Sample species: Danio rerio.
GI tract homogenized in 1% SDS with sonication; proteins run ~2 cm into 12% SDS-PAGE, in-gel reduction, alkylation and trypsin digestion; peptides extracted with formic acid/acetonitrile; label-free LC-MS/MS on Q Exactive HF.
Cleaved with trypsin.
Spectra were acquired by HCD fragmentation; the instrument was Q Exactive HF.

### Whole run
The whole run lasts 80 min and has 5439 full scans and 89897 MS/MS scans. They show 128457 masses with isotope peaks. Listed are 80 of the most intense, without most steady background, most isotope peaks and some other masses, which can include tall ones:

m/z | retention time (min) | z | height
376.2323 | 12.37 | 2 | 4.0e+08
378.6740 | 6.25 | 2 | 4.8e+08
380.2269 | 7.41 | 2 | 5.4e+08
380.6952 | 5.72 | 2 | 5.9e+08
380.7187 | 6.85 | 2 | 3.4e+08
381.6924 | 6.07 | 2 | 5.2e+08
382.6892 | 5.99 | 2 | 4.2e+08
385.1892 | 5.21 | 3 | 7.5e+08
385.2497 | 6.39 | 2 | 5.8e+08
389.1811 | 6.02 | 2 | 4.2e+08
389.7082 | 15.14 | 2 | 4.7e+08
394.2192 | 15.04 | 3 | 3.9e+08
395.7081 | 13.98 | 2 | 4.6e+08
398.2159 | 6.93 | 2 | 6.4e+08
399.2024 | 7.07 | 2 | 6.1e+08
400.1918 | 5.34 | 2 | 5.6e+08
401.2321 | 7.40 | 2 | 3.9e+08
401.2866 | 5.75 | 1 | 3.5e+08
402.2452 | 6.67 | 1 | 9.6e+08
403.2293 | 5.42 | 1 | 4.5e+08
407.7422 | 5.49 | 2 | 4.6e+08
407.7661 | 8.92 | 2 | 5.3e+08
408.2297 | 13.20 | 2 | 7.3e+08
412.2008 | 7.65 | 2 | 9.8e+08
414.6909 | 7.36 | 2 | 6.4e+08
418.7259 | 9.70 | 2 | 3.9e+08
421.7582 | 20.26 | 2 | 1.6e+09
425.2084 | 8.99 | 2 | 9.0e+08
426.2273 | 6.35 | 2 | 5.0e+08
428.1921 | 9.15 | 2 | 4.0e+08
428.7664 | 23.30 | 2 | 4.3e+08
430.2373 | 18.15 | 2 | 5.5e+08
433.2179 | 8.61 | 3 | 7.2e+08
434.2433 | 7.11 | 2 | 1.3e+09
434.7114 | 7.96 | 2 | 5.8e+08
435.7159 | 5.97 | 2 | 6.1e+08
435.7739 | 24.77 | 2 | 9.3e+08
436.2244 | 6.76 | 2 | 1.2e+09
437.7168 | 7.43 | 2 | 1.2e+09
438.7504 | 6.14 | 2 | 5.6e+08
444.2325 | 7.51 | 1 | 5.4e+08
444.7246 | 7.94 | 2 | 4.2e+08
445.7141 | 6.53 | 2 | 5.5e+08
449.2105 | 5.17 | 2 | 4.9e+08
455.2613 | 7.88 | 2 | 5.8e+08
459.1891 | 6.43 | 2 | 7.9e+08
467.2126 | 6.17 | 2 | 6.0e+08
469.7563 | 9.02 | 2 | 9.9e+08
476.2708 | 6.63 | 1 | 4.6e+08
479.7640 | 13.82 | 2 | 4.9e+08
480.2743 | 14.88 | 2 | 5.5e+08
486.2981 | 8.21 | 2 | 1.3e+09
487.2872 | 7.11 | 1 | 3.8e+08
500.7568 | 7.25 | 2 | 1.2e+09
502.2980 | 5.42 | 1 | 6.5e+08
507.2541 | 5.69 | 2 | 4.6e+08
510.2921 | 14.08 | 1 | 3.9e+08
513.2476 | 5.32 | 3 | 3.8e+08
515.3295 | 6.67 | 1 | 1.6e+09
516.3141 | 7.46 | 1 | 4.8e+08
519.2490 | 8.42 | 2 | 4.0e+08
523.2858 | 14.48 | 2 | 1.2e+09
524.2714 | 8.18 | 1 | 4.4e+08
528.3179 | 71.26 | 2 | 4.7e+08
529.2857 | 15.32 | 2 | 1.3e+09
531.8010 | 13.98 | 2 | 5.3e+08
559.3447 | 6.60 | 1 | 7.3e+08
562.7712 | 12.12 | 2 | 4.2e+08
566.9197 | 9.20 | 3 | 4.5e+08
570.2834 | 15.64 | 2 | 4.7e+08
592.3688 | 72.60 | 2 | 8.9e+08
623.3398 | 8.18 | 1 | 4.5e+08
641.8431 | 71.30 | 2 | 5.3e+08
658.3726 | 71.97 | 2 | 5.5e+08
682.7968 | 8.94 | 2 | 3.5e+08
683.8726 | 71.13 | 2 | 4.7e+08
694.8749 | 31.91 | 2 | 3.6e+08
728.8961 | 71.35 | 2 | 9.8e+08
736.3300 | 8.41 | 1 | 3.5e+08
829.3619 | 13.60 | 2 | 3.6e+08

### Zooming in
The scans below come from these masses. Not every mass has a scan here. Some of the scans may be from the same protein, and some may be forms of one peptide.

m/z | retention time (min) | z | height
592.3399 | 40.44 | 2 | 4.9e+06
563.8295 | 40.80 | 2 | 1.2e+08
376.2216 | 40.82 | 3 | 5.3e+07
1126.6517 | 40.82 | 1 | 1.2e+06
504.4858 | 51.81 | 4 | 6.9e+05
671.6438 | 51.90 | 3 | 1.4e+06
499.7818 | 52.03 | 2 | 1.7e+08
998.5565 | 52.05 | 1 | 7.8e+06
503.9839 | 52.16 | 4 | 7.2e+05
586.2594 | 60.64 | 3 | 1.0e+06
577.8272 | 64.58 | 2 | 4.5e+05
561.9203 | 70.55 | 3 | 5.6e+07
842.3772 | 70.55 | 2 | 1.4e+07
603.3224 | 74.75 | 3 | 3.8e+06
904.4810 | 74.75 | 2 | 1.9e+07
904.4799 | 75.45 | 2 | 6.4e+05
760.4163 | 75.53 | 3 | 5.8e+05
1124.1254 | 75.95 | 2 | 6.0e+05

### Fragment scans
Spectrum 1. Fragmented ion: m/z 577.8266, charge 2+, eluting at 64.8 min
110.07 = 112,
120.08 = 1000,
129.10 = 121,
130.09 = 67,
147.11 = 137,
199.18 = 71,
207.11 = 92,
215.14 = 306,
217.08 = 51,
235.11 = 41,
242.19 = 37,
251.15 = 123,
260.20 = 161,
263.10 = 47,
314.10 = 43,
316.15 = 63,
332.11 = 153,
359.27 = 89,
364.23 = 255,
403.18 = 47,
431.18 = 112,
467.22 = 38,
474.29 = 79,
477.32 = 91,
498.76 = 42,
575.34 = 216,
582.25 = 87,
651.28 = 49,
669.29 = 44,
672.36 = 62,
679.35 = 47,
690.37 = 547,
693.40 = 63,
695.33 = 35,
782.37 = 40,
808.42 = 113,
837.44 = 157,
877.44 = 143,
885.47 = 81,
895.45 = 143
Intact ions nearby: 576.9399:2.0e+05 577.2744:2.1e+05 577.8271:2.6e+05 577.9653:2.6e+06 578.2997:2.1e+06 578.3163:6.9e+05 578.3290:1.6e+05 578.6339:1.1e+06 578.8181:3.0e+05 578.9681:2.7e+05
Fragment matches: 129.10: y(1)-H2O, 130.09: y(1)-NH3, 147.11: y(1), 242.19: y(2)-H2O, 260.20: y(2), 695.33: b(5), 782.37: b(6), 877.44: b(7)-H2O, 885.47: y(7), 895.45: b(7)
Putative peptide: RLYMMSLIK
ID confidence: 75%
Alternatives: nothing close

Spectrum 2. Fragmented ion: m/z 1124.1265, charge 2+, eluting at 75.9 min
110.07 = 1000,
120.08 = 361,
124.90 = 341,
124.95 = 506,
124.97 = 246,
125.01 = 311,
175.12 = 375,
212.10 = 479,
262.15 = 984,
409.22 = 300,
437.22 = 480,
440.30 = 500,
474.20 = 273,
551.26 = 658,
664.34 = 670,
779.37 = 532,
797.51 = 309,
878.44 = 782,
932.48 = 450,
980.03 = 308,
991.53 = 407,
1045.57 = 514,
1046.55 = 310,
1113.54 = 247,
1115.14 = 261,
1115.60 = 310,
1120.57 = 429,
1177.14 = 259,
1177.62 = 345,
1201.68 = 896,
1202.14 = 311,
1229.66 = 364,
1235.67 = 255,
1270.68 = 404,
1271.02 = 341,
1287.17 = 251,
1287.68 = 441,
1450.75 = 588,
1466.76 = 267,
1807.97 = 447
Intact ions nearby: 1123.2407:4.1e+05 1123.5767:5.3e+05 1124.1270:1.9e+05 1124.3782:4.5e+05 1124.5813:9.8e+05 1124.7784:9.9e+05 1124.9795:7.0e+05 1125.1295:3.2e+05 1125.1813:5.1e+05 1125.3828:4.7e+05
Fragment matches: 120.08: imm. F, 175.12: y(1), 262.15: y(2), 440.30: b(4), 797.51: b(7), 1115.14: parent-H2O++, 1115.60: parent-NH3++, 1450.75: y(12), 1807.97: y(15)
Putative peptide: LIGRPFIPPYWSLGFQISR
ID confidence: 60%
Alternatives: nothing close

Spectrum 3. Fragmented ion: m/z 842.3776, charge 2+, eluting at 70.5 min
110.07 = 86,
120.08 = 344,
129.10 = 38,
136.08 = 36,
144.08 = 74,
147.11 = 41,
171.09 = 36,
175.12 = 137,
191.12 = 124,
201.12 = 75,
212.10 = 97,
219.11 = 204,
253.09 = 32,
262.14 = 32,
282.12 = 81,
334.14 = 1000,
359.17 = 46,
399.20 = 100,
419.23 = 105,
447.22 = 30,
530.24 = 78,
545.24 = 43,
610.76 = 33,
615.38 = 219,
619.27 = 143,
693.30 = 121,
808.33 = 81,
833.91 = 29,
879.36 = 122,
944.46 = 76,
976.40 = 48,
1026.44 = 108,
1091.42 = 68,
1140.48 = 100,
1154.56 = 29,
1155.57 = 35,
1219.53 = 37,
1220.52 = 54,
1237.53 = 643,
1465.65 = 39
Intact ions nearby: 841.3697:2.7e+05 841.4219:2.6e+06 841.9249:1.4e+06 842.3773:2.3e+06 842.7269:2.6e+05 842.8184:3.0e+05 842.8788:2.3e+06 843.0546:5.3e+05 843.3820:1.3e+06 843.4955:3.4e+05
Fragment matches: 110.07: imm. H, 120.08: imm. F, 129.10: y(1)-H2O, 136.08: imm. Y, 147.11: y(1), 191.12: a(2), 212.10: internal PN, 219.11: b(2), 253.09: internal HD, 334.14: b(3), 359.17: internal PNF, 399.20: y(3), 419.23: a(4), 447.22: b(4), 530.24: y(4), 545.24: internal PNFAD, 610.76: y(10)-NH3++, 619.27: y(10)++, 693.30: y(5), 808.33: y(6), 879.36: y(7), 1026.44: y(8), 1140.48: y(9), 1219.53: y(10)-H2O, 1220.52: y(10)-NH3, 1237.53: y(10), 1465.65: y(12)
Putative peptide: FADLPNFADYMHDK
ID confidence: 99%
Alternatives: nothing close

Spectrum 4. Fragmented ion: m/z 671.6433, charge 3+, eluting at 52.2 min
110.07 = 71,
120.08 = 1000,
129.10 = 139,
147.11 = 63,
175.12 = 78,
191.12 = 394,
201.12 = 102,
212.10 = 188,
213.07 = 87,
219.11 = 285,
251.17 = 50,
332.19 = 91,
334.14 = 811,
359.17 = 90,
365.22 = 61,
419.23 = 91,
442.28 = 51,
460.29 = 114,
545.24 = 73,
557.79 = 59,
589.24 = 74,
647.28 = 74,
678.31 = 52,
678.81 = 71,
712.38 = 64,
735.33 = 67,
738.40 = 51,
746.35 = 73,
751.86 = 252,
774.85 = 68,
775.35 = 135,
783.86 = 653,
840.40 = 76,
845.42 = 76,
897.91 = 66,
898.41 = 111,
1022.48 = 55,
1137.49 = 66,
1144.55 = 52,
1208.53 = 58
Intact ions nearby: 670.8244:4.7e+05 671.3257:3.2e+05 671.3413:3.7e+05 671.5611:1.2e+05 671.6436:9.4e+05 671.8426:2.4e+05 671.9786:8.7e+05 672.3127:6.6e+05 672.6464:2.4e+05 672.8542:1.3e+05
Relative to scan 3, this peptide measures about 329.17 Da heavier. The peaks in common include scan 3's b(2), b(3) and y(1). Moved by the same mass, divided by the ion's charge: scan 3's y(5) to 1022.48 (y(8) here), y(6) to 1137.49 (y(9) here), y(7) to 1208.53 (y(10) here), y(10)++ to 783.86 (y(13)++ here).
Fragment matches: 110.07: imm. H, 120.08: imm. F, 129.10: y(1)-H2O, 147.11: y(1), 191.12: a(2), 212.10: internal PN, 219.11: b(2), 332.19: y(3), 334.14: b(3), 359.17: internal PNF, 442.28: y(4)-H2O, 460.29: y(4), 545.24: internal PNFAD, 678.31: y(11)++, 712.38: y(6), 735.33: y(12)++, 751.86: y(13)-CH4SO++, 774.85: y(13)-H2O++, 775.35: y(13)-NH3++, 783.86: y(13)++, 840.40: y(14)++, 897.91: y(15)++, 898.41: y(15)++ M+1, 1022.48: y(8), 1137.49: y(9), 1144.55: y(10)-CH4SO, 1208.53: y(10)
Putative peptide: FADLPNFADYM[+15.9949]HDKGQK
ID confidence: 99%
Alternatives: nothing close

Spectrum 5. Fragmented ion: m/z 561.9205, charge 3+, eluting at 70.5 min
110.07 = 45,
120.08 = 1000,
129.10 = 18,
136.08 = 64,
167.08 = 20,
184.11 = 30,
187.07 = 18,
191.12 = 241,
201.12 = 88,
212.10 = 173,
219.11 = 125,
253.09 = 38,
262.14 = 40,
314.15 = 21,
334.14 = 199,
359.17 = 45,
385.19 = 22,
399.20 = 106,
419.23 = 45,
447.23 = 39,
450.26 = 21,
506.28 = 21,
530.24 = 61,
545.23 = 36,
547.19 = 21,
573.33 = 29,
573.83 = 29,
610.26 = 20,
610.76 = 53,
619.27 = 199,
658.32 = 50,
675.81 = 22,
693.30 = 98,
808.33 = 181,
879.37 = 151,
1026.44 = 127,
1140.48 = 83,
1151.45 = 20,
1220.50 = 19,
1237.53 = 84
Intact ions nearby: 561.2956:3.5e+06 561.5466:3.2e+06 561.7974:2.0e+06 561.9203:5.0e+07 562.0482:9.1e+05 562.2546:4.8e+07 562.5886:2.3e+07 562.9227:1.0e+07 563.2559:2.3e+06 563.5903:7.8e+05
The same neutral mass as scan 3, at another charge and at about the same time. The peaks in common include scan 3's y(4), y(5), y(6), y(7), y(8), y(9), y(10) and y(10)++.
Fragment matches: 110.07: imm. H, 120.08: imm. F, 129.10: y(1)-H2O, 136.08: imm. Y, 184.11: internal PN-CO, 187.07: internal AD, 191.12: a(2), 212.10: internal PN, 219.11: b(2), 253.09: internal HD, 262.14: y(2), 334.14: b(3), 359.17: internal PNF, 399.20: y(3), 419.23: a(4), 447.23: b(4), 530.24: y(4), 545.23: internal PNFAD, 547.19: internal DYMH, 610.26: y(10)-H2O++, 610.76: y(10)-NH3++, 619.27: y(10)++, 658.32: b(6), 675.81: y(11)++, 693.30: y(5), 808.33: y(6), 879.37: y(7), 1026.44: y(8), 1140.48: y(9), 1220.50: y(10)-NH3, 1237.53: y(10)
Putative peptide: FADLPNFADYMHDK
ID confidence: 99%
Alternatives: nothing close

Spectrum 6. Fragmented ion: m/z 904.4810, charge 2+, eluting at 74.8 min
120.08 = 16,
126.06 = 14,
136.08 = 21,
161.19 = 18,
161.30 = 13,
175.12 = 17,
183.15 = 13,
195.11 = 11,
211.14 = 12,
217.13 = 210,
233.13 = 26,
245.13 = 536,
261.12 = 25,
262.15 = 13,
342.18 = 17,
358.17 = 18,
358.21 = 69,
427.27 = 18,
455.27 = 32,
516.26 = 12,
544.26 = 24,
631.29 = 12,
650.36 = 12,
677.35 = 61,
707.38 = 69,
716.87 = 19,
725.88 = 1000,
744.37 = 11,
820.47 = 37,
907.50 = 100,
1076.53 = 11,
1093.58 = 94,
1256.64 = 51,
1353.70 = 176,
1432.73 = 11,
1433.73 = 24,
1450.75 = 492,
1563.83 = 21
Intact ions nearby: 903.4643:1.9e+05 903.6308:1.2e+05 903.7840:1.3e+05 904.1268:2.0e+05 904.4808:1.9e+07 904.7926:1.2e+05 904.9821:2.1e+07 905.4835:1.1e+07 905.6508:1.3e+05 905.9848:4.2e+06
Fragment matches: 120.08: imm. F, 136.08: imm. Y, 175.12: y(1), 183.15: internal IP-CO, 195.11: internal PP, 211.14: internal IP, 217.13: a(2), 233.13: internal PY-CO, 245.13: b(2), 261.12: internal PY, 262.15: y(2), 358.17: internal PPY, 358.21: b(3), 427.27: a(4), 455.27: b(4), 544.26: internal PPYW, 631.29: internal PPYWS, 650.36: y(5), 677.35: y(11)++, 707.38: y(6), 716.87: y(12)-H2O++, 725.88: y(12)++, 744.37: internal PPYWSL, 820.47: y(7), 907.50: y(8), 1093.58: y(9), 1256.64: y(10), 1353.70: y(11), 1432.73: y(12)-H2O, 1433.73: b(12), 1450.75: y(12), 1563.83: y(13)
Putative peptide: PFIPPYWSLGFQISR
ID confidence: 99%
Alternatives: nothing close

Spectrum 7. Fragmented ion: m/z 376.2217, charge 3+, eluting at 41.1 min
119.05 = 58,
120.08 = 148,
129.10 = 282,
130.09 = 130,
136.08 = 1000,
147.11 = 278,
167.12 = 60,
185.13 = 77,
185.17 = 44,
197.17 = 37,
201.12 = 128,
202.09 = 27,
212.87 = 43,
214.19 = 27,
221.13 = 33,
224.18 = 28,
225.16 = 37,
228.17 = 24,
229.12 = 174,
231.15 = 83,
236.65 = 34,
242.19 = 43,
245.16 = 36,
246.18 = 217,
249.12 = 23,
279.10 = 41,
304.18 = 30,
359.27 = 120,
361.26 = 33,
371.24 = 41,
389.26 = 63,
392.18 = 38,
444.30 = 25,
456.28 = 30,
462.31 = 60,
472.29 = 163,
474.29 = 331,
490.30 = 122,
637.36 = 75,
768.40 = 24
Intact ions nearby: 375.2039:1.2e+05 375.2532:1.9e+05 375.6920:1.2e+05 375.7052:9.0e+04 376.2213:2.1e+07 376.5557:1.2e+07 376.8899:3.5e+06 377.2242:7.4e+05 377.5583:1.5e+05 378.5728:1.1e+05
Fragment matches: 120.08: imm. F, 129.10: y(1)-H2O, 130.09: y(1)-NH3, 136.08: imm. Y, 147.11: y(1), 201.12: internal DL-CO, 214.19: a(2), 221.13: internal FT-CO, 224.18: b(2)-H2O, 225.16: b(2)-NH3, 228.17: y(2)-H2O, 229.12: internal DL, 236.65: b(4)-H2O++, 242.19: b(2), 246.18: y(2), 249.12: internal FT, 279.10: internal YD, 359.27: y(3), 361.26: a(3), 371.24: b(3)-H2O, 389.26: b(3), 392.18: internal YDL, 456.28: y(4)-H2O, 462.31: a(4), 472.29: b(4)-H2O, 474.29: y(4), 490.30: b(4), 637.36: y(5), 768.40: b(6)
Putative peptide: KIFTYDLVK
ID confidence: 99%
Alternatives: nothing close

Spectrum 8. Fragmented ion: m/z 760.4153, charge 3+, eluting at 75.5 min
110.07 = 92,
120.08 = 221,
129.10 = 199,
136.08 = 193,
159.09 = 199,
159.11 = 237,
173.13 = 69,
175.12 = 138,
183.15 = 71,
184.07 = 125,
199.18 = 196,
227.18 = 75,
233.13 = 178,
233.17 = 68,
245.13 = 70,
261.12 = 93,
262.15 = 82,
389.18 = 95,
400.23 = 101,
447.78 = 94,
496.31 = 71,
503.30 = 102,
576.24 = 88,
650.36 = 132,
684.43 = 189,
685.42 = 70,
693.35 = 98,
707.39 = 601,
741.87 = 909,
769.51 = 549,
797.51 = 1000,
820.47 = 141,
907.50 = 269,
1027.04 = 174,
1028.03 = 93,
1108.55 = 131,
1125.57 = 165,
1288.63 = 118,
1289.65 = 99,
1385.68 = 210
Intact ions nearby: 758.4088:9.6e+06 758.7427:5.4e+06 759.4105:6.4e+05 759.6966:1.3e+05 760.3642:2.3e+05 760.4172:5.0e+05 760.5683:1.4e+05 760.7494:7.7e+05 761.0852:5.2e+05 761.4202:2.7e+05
Compared with scan 6, the neutral mass is about 471.28 Da heavier. The peaks in common include that scan's y(1), y(2), y(5), y(6), y(7) and y(8).
Fragment matches: 120.08: imm. F, 136.08: imm. Y, 159.09: imm. W, 175.12: y(1), 199.18: a(2), 227.18: b(2), 233.13: internal PY-CO, 245.13: y(2)-NH3, 261.12: internal PY, 262.15: y(2), 447.78: b(8)++, 496.31: b(9)++, 503.30: y(4), 650.36: y(5), 684.43: b(6), 693.35: y(11)++, 707.39: y(6), 741.87: y(12)++, 769.51: a(7), 797.51: b(7), 820.47: y(7), 907.50: y(8), 1027.04: y(17)++, 1108.55: y(9)-NH3, 1125.57: y(9), 1288.63: y(10), 1385.68: y(11)
Putative peptide: LIGRPFIPPYW[+31.9898]SLGFQISR
ID confidence: 90%
Alternatives: nothing close

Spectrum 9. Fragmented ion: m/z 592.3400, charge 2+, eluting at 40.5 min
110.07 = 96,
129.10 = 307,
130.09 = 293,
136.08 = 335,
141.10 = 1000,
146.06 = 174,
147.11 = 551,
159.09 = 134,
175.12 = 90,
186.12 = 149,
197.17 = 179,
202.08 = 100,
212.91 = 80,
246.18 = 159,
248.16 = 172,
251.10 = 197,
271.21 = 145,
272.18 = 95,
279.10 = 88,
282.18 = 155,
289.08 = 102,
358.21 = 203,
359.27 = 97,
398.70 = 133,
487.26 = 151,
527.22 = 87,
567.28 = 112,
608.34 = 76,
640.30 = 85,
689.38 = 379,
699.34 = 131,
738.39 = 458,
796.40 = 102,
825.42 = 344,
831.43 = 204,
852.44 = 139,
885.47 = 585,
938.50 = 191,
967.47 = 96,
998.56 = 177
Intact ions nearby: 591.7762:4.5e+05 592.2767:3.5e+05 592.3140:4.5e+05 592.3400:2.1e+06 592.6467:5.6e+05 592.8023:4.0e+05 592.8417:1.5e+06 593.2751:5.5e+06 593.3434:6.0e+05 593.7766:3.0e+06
Compared with scan 7, this peptide measures about 57.02 Da heavier. Recurring here: that scan's y(1), y(2) and y(3). Shifted by that mass: that scan's b(6) to 825.42.
Fragment matches: 129.10: y(1)-H2O, 130.09: y(1)-NH3, 136.08: imm. Y, 147.11: y(1), 246.18: y(2), 251.10: internal YD-CO, 271.21: a(2), 279.10: internal YD, 282.18: b(2)-NH3, 359.27: y(3), 527.22: internal FTYD, 825.42: b(6), 885.47: y(7), 938.50: b(7), 998.56: y(8)
Putative peptide: K[+57.0215]IFTYDLVK
ID confidence: 65%
Alternatives: [+57.0215]-KIFTYDLVK (prob. 25%)
The fragments leave the site open.

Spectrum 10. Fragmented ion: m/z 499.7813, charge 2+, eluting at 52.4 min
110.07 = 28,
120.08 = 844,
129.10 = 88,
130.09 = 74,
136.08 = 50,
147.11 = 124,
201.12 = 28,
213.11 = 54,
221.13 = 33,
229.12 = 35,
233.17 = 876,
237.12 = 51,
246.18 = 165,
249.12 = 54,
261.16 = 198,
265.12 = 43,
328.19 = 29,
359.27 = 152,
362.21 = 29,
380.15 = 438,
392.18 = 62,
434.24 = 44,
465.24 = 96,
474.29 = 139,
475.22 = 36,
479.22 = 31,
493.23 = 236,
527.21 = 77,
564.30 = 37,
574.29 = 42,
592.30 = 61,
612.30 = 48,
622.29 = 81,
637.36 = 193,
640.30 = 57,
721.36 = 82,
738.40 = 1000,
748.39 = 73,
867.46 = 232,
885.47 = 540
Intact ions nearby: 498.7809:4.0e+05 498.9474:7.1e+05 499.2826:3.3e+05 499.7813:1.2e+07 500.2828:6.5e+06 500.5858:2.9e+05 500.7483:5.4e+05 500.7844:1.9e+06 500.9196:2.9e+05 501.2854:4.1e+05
Against scan 7, the neutral mass is about 128.10 Da lighter. Recurring here: scan 7's y(1), y(2), y(3), y(4) and y(5). Moved by the same mass: that scan's b(3) to 261.16 (b(2) here), b(4) to 362.21 (b(3) here), b(6) to 640.30 (b(5) here).
Fragment matches: 120.08: imm. F, 129.10: y(1)-H2O, 130.09: y(1)-NH3, 136.08: imm. Y, 147.11: y(1), 201.12: internal DL-CO, 221.13: internal FT-CO, 229.12: internal DL, 233.17: a(2), 237.12: internal TY-CO, 246.18: y(2), 249.12: internal FT, 261.16: b(2), 265.12: internal TY, 328.19: internal DLV, 359.27: y(3), 362.21: b(3), 380.15: internal TYD, 392.18: internal YDL, 434.24: y(7)-H2O++, 474.29: y(4), 493.23: internal TYDL, 527.21: internal FTYD, 612.30: a(5), 622.29: b(5)-H2O, 637.36: y(5), 640.30: b(5), 738.40: y(6), 867.46: y(7)-H2O, 885.47: y(7)
Putative peptide: IFTYDLVK
ID confidence: 99%
Alternatives: nothing close

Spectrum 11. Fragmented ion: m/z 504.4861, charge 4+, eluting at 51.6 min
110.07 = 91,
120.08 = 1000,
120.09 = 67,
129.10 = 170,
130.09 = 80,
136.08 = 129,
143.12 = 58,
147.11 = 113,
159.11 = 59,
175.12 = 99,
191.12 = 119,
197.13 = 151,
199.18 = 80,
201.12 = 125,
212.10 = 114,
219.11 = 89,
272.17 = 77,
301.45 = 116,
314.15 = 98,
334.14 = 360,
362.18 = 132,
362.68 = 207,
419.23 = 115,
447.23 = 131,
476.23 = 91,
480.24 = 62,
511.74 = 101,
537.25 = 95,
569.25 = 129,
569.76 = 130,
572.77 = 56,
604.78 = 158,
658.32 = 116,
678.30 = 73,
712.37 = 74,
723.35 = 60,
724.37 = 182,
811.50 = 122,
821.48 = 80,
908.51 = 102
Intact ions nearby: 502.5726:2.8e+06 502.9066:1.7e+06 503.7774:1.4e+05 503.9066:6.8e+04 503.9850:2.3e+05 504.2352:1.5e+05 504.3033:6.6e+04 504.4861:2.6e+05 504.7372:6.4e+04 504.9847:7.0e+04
Fragment matches: 110.07: imm. H, 120.08: imm. F, 129.10: y(1)-H2O, 130.09: y(1)-NH3, 136.08: imm. Y, 147.11: y(1), 191.12: a(2), 212.10: internal PN, 219.11: b(2), 334.14: b(3), 419.23: a(4), 447.23: b(4), 511.74: y(8)++, 537.25: y(9)-CH4SO++, 569.25: y(9)++, 569.76: y(9)++ M+1, 572.77: y(10)-CH4SO++, 604.78: y(10)++, 658.32: b(6), 678.30: y(11)++, 712.37: y(6)
Putative peptide: FADLPNFADYM[+15.9949]HDKGQK picked at isotope +2
ID confidence: 99%
Alternatives: nothing close

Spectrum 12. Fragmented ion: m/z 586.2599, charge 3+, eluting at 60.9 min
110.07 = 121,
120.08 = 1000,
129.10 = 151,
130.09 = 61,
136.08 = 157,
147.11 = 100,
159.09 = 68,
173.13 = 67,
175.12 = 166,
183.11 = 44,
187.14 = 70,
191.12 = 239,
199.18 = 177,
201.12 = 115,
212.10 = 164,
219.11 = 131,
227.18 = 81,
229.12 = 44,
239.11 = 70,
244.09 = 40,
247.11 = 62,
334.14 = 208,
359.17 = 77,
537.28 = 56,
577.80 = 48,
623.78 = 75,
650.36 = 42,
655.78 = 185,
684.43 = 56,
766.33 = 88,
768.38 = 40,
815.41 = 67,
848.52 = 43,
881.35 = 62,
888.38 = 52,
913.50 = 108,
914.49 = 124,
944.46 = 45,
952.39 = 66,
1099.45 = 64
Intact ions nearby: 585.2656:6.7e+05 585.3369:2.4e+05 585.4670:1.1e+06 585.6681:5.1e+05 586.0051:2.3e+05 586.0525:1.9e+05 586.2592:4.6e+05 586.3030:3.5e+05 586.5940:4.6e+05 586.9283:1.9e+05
Fragment matches: 110.07: imm. H, 120.08: imm. F, 129.10: y(1)-H2O, 130.09: y(1)-NH3, 136.08: imm. Y, 147.11: y(1), 191.12: a(2), 201.12: internal DL-CO, 212.10: internal PN, 219.11: b(2), 229.12: internal DL, 334.14: b(3), 359.17: internal PNF, 623.78: y(10)-CH4SO++, 655.78: y(10)++, 766.33: y(5), 881.35: y(6), 888.38: y(7)-CH4SO, 952.39: y(7), 1099.45: y(8)
Putative peptide: FADLPNFADYM[+15.9949]H[+57.0215]DK
ID confidence: 50%
Alternatives: FADLPNFADYM[+15.9949]HD[+57.0215]K (prob. 25%)
The fragments leave the site open.

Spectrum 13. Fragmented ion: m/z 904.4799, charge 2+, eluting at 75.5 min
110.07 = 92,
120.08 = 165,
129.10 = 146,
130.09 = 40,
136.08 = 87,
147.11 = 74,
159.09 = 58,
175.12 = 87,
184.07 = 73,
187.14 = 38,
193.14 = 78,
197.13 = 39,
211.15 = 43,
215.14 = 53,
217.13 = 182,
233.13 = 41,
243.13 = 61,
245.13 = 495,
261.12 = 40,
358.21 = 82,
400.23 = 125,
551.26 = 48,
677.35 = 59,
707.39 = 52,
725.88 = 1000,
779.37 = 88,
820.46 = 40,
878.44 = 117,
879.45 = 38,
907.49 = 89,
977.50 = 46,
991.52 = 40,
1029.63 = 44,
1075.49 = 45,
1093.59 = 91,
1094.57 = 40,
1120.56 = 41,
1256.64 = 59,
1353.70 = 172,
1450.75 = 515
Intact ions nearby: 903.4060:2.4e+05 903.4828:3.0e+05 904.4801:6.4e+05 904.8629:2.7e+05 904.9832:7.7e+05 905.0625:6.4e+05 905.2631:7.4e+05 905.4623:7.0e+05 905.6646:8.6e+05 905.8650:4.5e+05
The same precursor as scan 6. Recurring here: that scan's y(7), y(8), y(9), y(10), y(11), y(11)++, y(12) and y(12)++.
Fragment matches: 120.08: imm. F, 136.08: imm. Y, 159.09: imm. W, 175.12: y(1), 211.15: internal IP, 217.13: a(2), 233.13: internal PY-CO, 245.13: b(2), 261.12: internal PY, 358.21: b(3), 677.35: y(11)++, 707.39: y(6), 725.88: y(12)++, 820.46: y(7), 907.49: y(8), 1093.59: y(9), 1256.64: y(10), 1353.70: y(11), 1450.75: y(12)
Putative peptide: PFIPPYWSLGFQISR
ID confidence: 99%
Alternatives: nothing close

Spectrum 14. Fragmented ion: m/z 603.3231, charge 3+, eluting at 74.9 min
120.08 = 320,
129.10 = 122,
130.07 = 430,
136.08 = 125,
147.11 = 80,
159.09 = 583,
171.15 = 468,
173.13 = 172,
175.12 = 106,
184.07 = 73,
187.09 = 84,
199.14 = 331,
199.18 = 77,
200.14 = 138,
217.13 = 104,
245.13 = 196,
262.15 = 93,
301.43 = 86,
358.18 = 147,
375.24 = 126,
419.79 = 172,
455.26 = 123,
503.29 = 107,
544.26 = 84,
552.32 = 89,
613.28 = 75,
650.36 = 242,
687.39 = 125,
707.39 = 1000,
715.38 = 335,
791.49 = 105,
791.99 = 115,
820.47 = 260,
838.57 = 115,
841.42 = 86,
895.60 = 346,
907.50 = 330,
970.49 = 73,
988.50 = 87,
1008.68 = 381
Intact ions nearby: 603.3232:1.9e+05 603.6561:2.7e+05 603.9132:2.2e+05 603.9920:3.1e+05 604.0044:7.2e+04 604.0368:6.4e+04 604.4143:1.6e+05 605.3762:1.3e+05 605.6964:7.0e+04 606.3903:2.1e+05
Same neutral mass as scan 6, at another charge and at about the same time. Shared peaks include scan 6's b(2), b(4), y(1), y(2), y(5), y(6), y(7) and y(8).
Fragment matches: 120.08: imm. F, 136.08: imm. Y, 159.09: imm. W, 175.12: y(1), 217.13: a(2), 245.13: b(2), 262.15: y(2), 358.18: internal PPY, 375.24: y(3), 455.26: b(4), 503.29: y(4), 544.26: internal PPYW, 552.32: b(5), 650.36: y(5), 687.39: a(6), 707.39: y(6), 715.38: b(6), 820.47: y(7), 907.50: y(8), 970.49: b(8)-H2O, 988.50: b(8)
Putative peptide: PFIPPYWSLGFQISR
ID confidence: 99%
Alternatives: nothing close

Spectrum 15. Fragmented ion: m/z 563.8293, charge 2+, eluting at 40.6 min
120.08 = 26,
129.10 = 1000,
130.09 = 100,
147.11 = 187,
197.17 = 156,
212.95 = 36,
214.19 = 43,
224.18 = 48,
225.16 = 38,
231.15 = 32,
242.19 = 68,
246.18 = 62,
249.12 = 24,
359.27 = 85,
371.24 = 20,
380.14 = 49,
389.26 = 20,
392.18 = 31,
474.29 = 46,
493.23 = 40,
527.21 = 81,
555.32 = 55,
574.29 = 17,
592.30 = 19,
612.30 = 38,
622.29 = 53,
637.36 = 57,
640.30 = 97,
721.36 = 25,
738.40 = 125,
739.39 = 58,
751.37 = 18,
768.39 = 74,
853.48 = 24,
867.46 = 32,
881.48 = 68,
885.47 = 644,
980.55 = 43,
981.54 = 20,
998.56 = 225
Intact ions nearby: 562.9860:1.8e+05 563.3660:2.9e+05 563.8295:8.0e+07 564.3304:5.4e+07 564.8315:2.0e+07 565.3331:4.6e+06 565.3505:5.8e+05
The same neutral mass as scan 7, at another charge and at about the same time. Recurring here: that scan's b(2), b(3), b(6), y(1), y(2), y(3), y(4) and y(5).
Fragment matches: 120.08: imm. F, 129.10: y(1)-H2O, 130.09: y(1)-NH3, 147.11: y(1), 214.19: a(2), 224.18: b(2)-H2O, 225.16: b(2)-NH3, 242.19: b(2), 246.18: y(2), 249.12: internal FT, 359.27: y(3), 371.24: b(3)-H2O, 380.14: internal TYD, 389.26: b(3), 392.18: internal YDL, 474.29: y(4), 493.23: internal TYDL, 527.21: internal FTYD, 555.32: parent-NH3++, 637.36: y(5), 738.40: y(6), 751.37: b(6)-NH3, 768.39: b(6), 853.48: a(7), 867.46: y(7)-H2O, 881.48: b(7), 885.47: y(7), 980.55: b(8), 981.54: y(8)-NH3, 998.56: y(8)
Putative peptide: KIFTYDLVK
ID confidence: 99%
Alternatives: nothing close

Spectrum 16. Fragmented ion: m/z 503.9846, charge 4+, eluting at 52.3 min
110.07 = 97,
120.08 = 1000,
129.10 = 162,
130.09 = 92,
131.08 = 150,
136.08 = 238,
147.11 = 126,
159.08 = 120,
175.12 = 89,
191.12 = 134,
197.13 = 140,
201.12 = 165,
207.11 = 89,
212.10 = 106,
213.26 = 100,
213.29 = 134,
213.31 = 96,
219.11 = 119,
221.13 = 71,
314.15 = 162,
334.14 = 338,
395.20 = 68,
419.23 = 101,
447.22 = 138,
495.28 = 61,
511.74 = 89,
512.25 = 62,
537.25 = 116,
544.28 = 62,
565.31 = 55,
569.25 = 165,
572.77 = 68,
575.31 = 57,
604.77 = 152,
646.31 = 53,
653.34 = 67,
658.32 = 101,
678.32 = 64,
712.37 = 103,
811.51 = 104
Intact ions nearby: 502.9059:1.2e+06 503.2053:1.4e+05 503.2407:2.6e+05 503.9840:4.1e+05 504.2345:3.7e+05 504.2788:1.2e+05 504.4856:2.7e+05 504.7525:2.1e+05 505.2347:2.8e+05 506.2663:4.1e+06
Same neutral mass as scan 4, in a different charge state and at about the same time. The peaks in common include scan 4's b(2), b(3), y(1), y(6) and y(11)++.
Fragment matches: 110.07: imm. H, 120.08: imm. F, 129.10: y(1)-H2O, 130.09: y(1)-NH3, 136.08: imm. Y, 147.11: y(1), 191.12: a(2), 212.10: internal PN, 219.11: b(2), 334.14: b(3), 419.23: a(4), 447.22: b(4), 511.74: y(8)++, 537.25: y(9)-CH4SO++, 544.28: b(5), 569.25: y(9)++, 572.77: y(10)-CH4SO++, 575.31: y(5), 604.77: y(10)++, 646.31: y(11)-CH4SO++, 658.32: b(6), 678.32: y(11)++, 712.37: y(6)
Putative peptide: FADLPNFADYM[+15.9949]HDKGQK
ID confidence: 99%
Alternatives: nothing close

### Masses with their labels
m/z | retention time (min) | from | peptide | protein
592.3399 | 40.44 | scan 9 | K[+57.0215]IFTYDLVK (site uncertain) | Sucrase-isomaltase, intestinal (A0AC58HWA7)
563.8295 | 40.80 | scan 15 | KIFTYDLVK | Sucrase-isomaltase, intestinal (A0AC58HWA7)
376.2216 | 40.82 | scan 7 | KIFTYDLVK | Sucrase-isomaltase, intestinal (A0AC58HWA7)
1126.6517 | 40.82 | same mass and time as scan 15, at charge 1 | KIFTYDLVK | Sucrase-isomaltase, intestinal (A0AC58HWA7)
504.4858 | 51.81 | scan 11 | FADLPNFADYM[+15.9949]HDKGQK picked at isotope +2 | Sucrase-isomaltase, intestinal (A0AC58HWA7)
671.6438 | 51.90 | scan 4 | FADLPNFADYM[+15.9949]HDKGQK | Sucrase-isomaltase, intestinal (A0AC58HWA7)
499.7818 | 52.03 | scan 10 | IFTYDLVK | Sucrase-isomaltase, intestinal (A0AC58HWA7)
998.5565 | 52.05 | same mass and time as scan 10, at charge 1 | IFTYDLVK | Sucrase-isomaltase, intestinal (A0AC58HWA7)
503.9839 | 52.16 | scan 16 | FADLPNFADYM[+15.9949]HDKGQK | Sucrase-isomaltase, intestinal (A0AC58HWA7)
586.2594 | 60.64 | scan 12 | FADLPNFADYM[+15.9949]H[+57.0215]DK (only a guess) | Sucrase-isomaltase, intestinal (A0AC58HWA7), if the peptide is right
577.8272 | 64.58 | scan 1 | RLYMMSLIK (uncertain) | -
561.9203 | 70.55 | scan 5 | FADLPNFADYMHDK | Sucrase-isomaltase, intestinal (A0AC58HWA7)
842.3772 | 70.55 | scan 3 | FADLPNFADYMHDK | Sucrase-isomaltase, intestinal (A0AC58HWA7)
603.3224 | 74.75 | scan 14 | PFIPPYWSLGFQISR | Sucrase-isomaltase, intestinal (A0AC58HWA7)
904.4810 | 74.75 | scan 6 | PFIPPYWSLGFQISR | Sucrase-isomaltase, intestinal (A0AC58HWA7)
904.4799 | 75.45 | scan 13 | PFIPPYWSLGFQISR | Sucrase-isomaltase, intestinal (A0AC58HWA7)
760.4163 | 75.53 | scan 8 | LIGRPFIPPYW[+31.9898]SLGFQISR | Sucrase-isomaltase, intestinal (A0AC58HWA7)
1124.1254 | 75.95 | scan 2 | LIGRPFIPPYWSLGFQISR (uncertain) | Sucrase-isomaltase, intestinal (A0AC58HWA7), if the peptide is right

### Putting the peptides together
- Scans 3, 4, 5, 6, 7, 8, 9, 10, 11, 13, 14, 15 and 16: 6 peptides of Sucrase-isomaltase, intestinal (si, A0AC58HWA7). These scans cover residues 329-347 and 384-409 of its 1809 residues. Scans 2 and 12 may belong here too.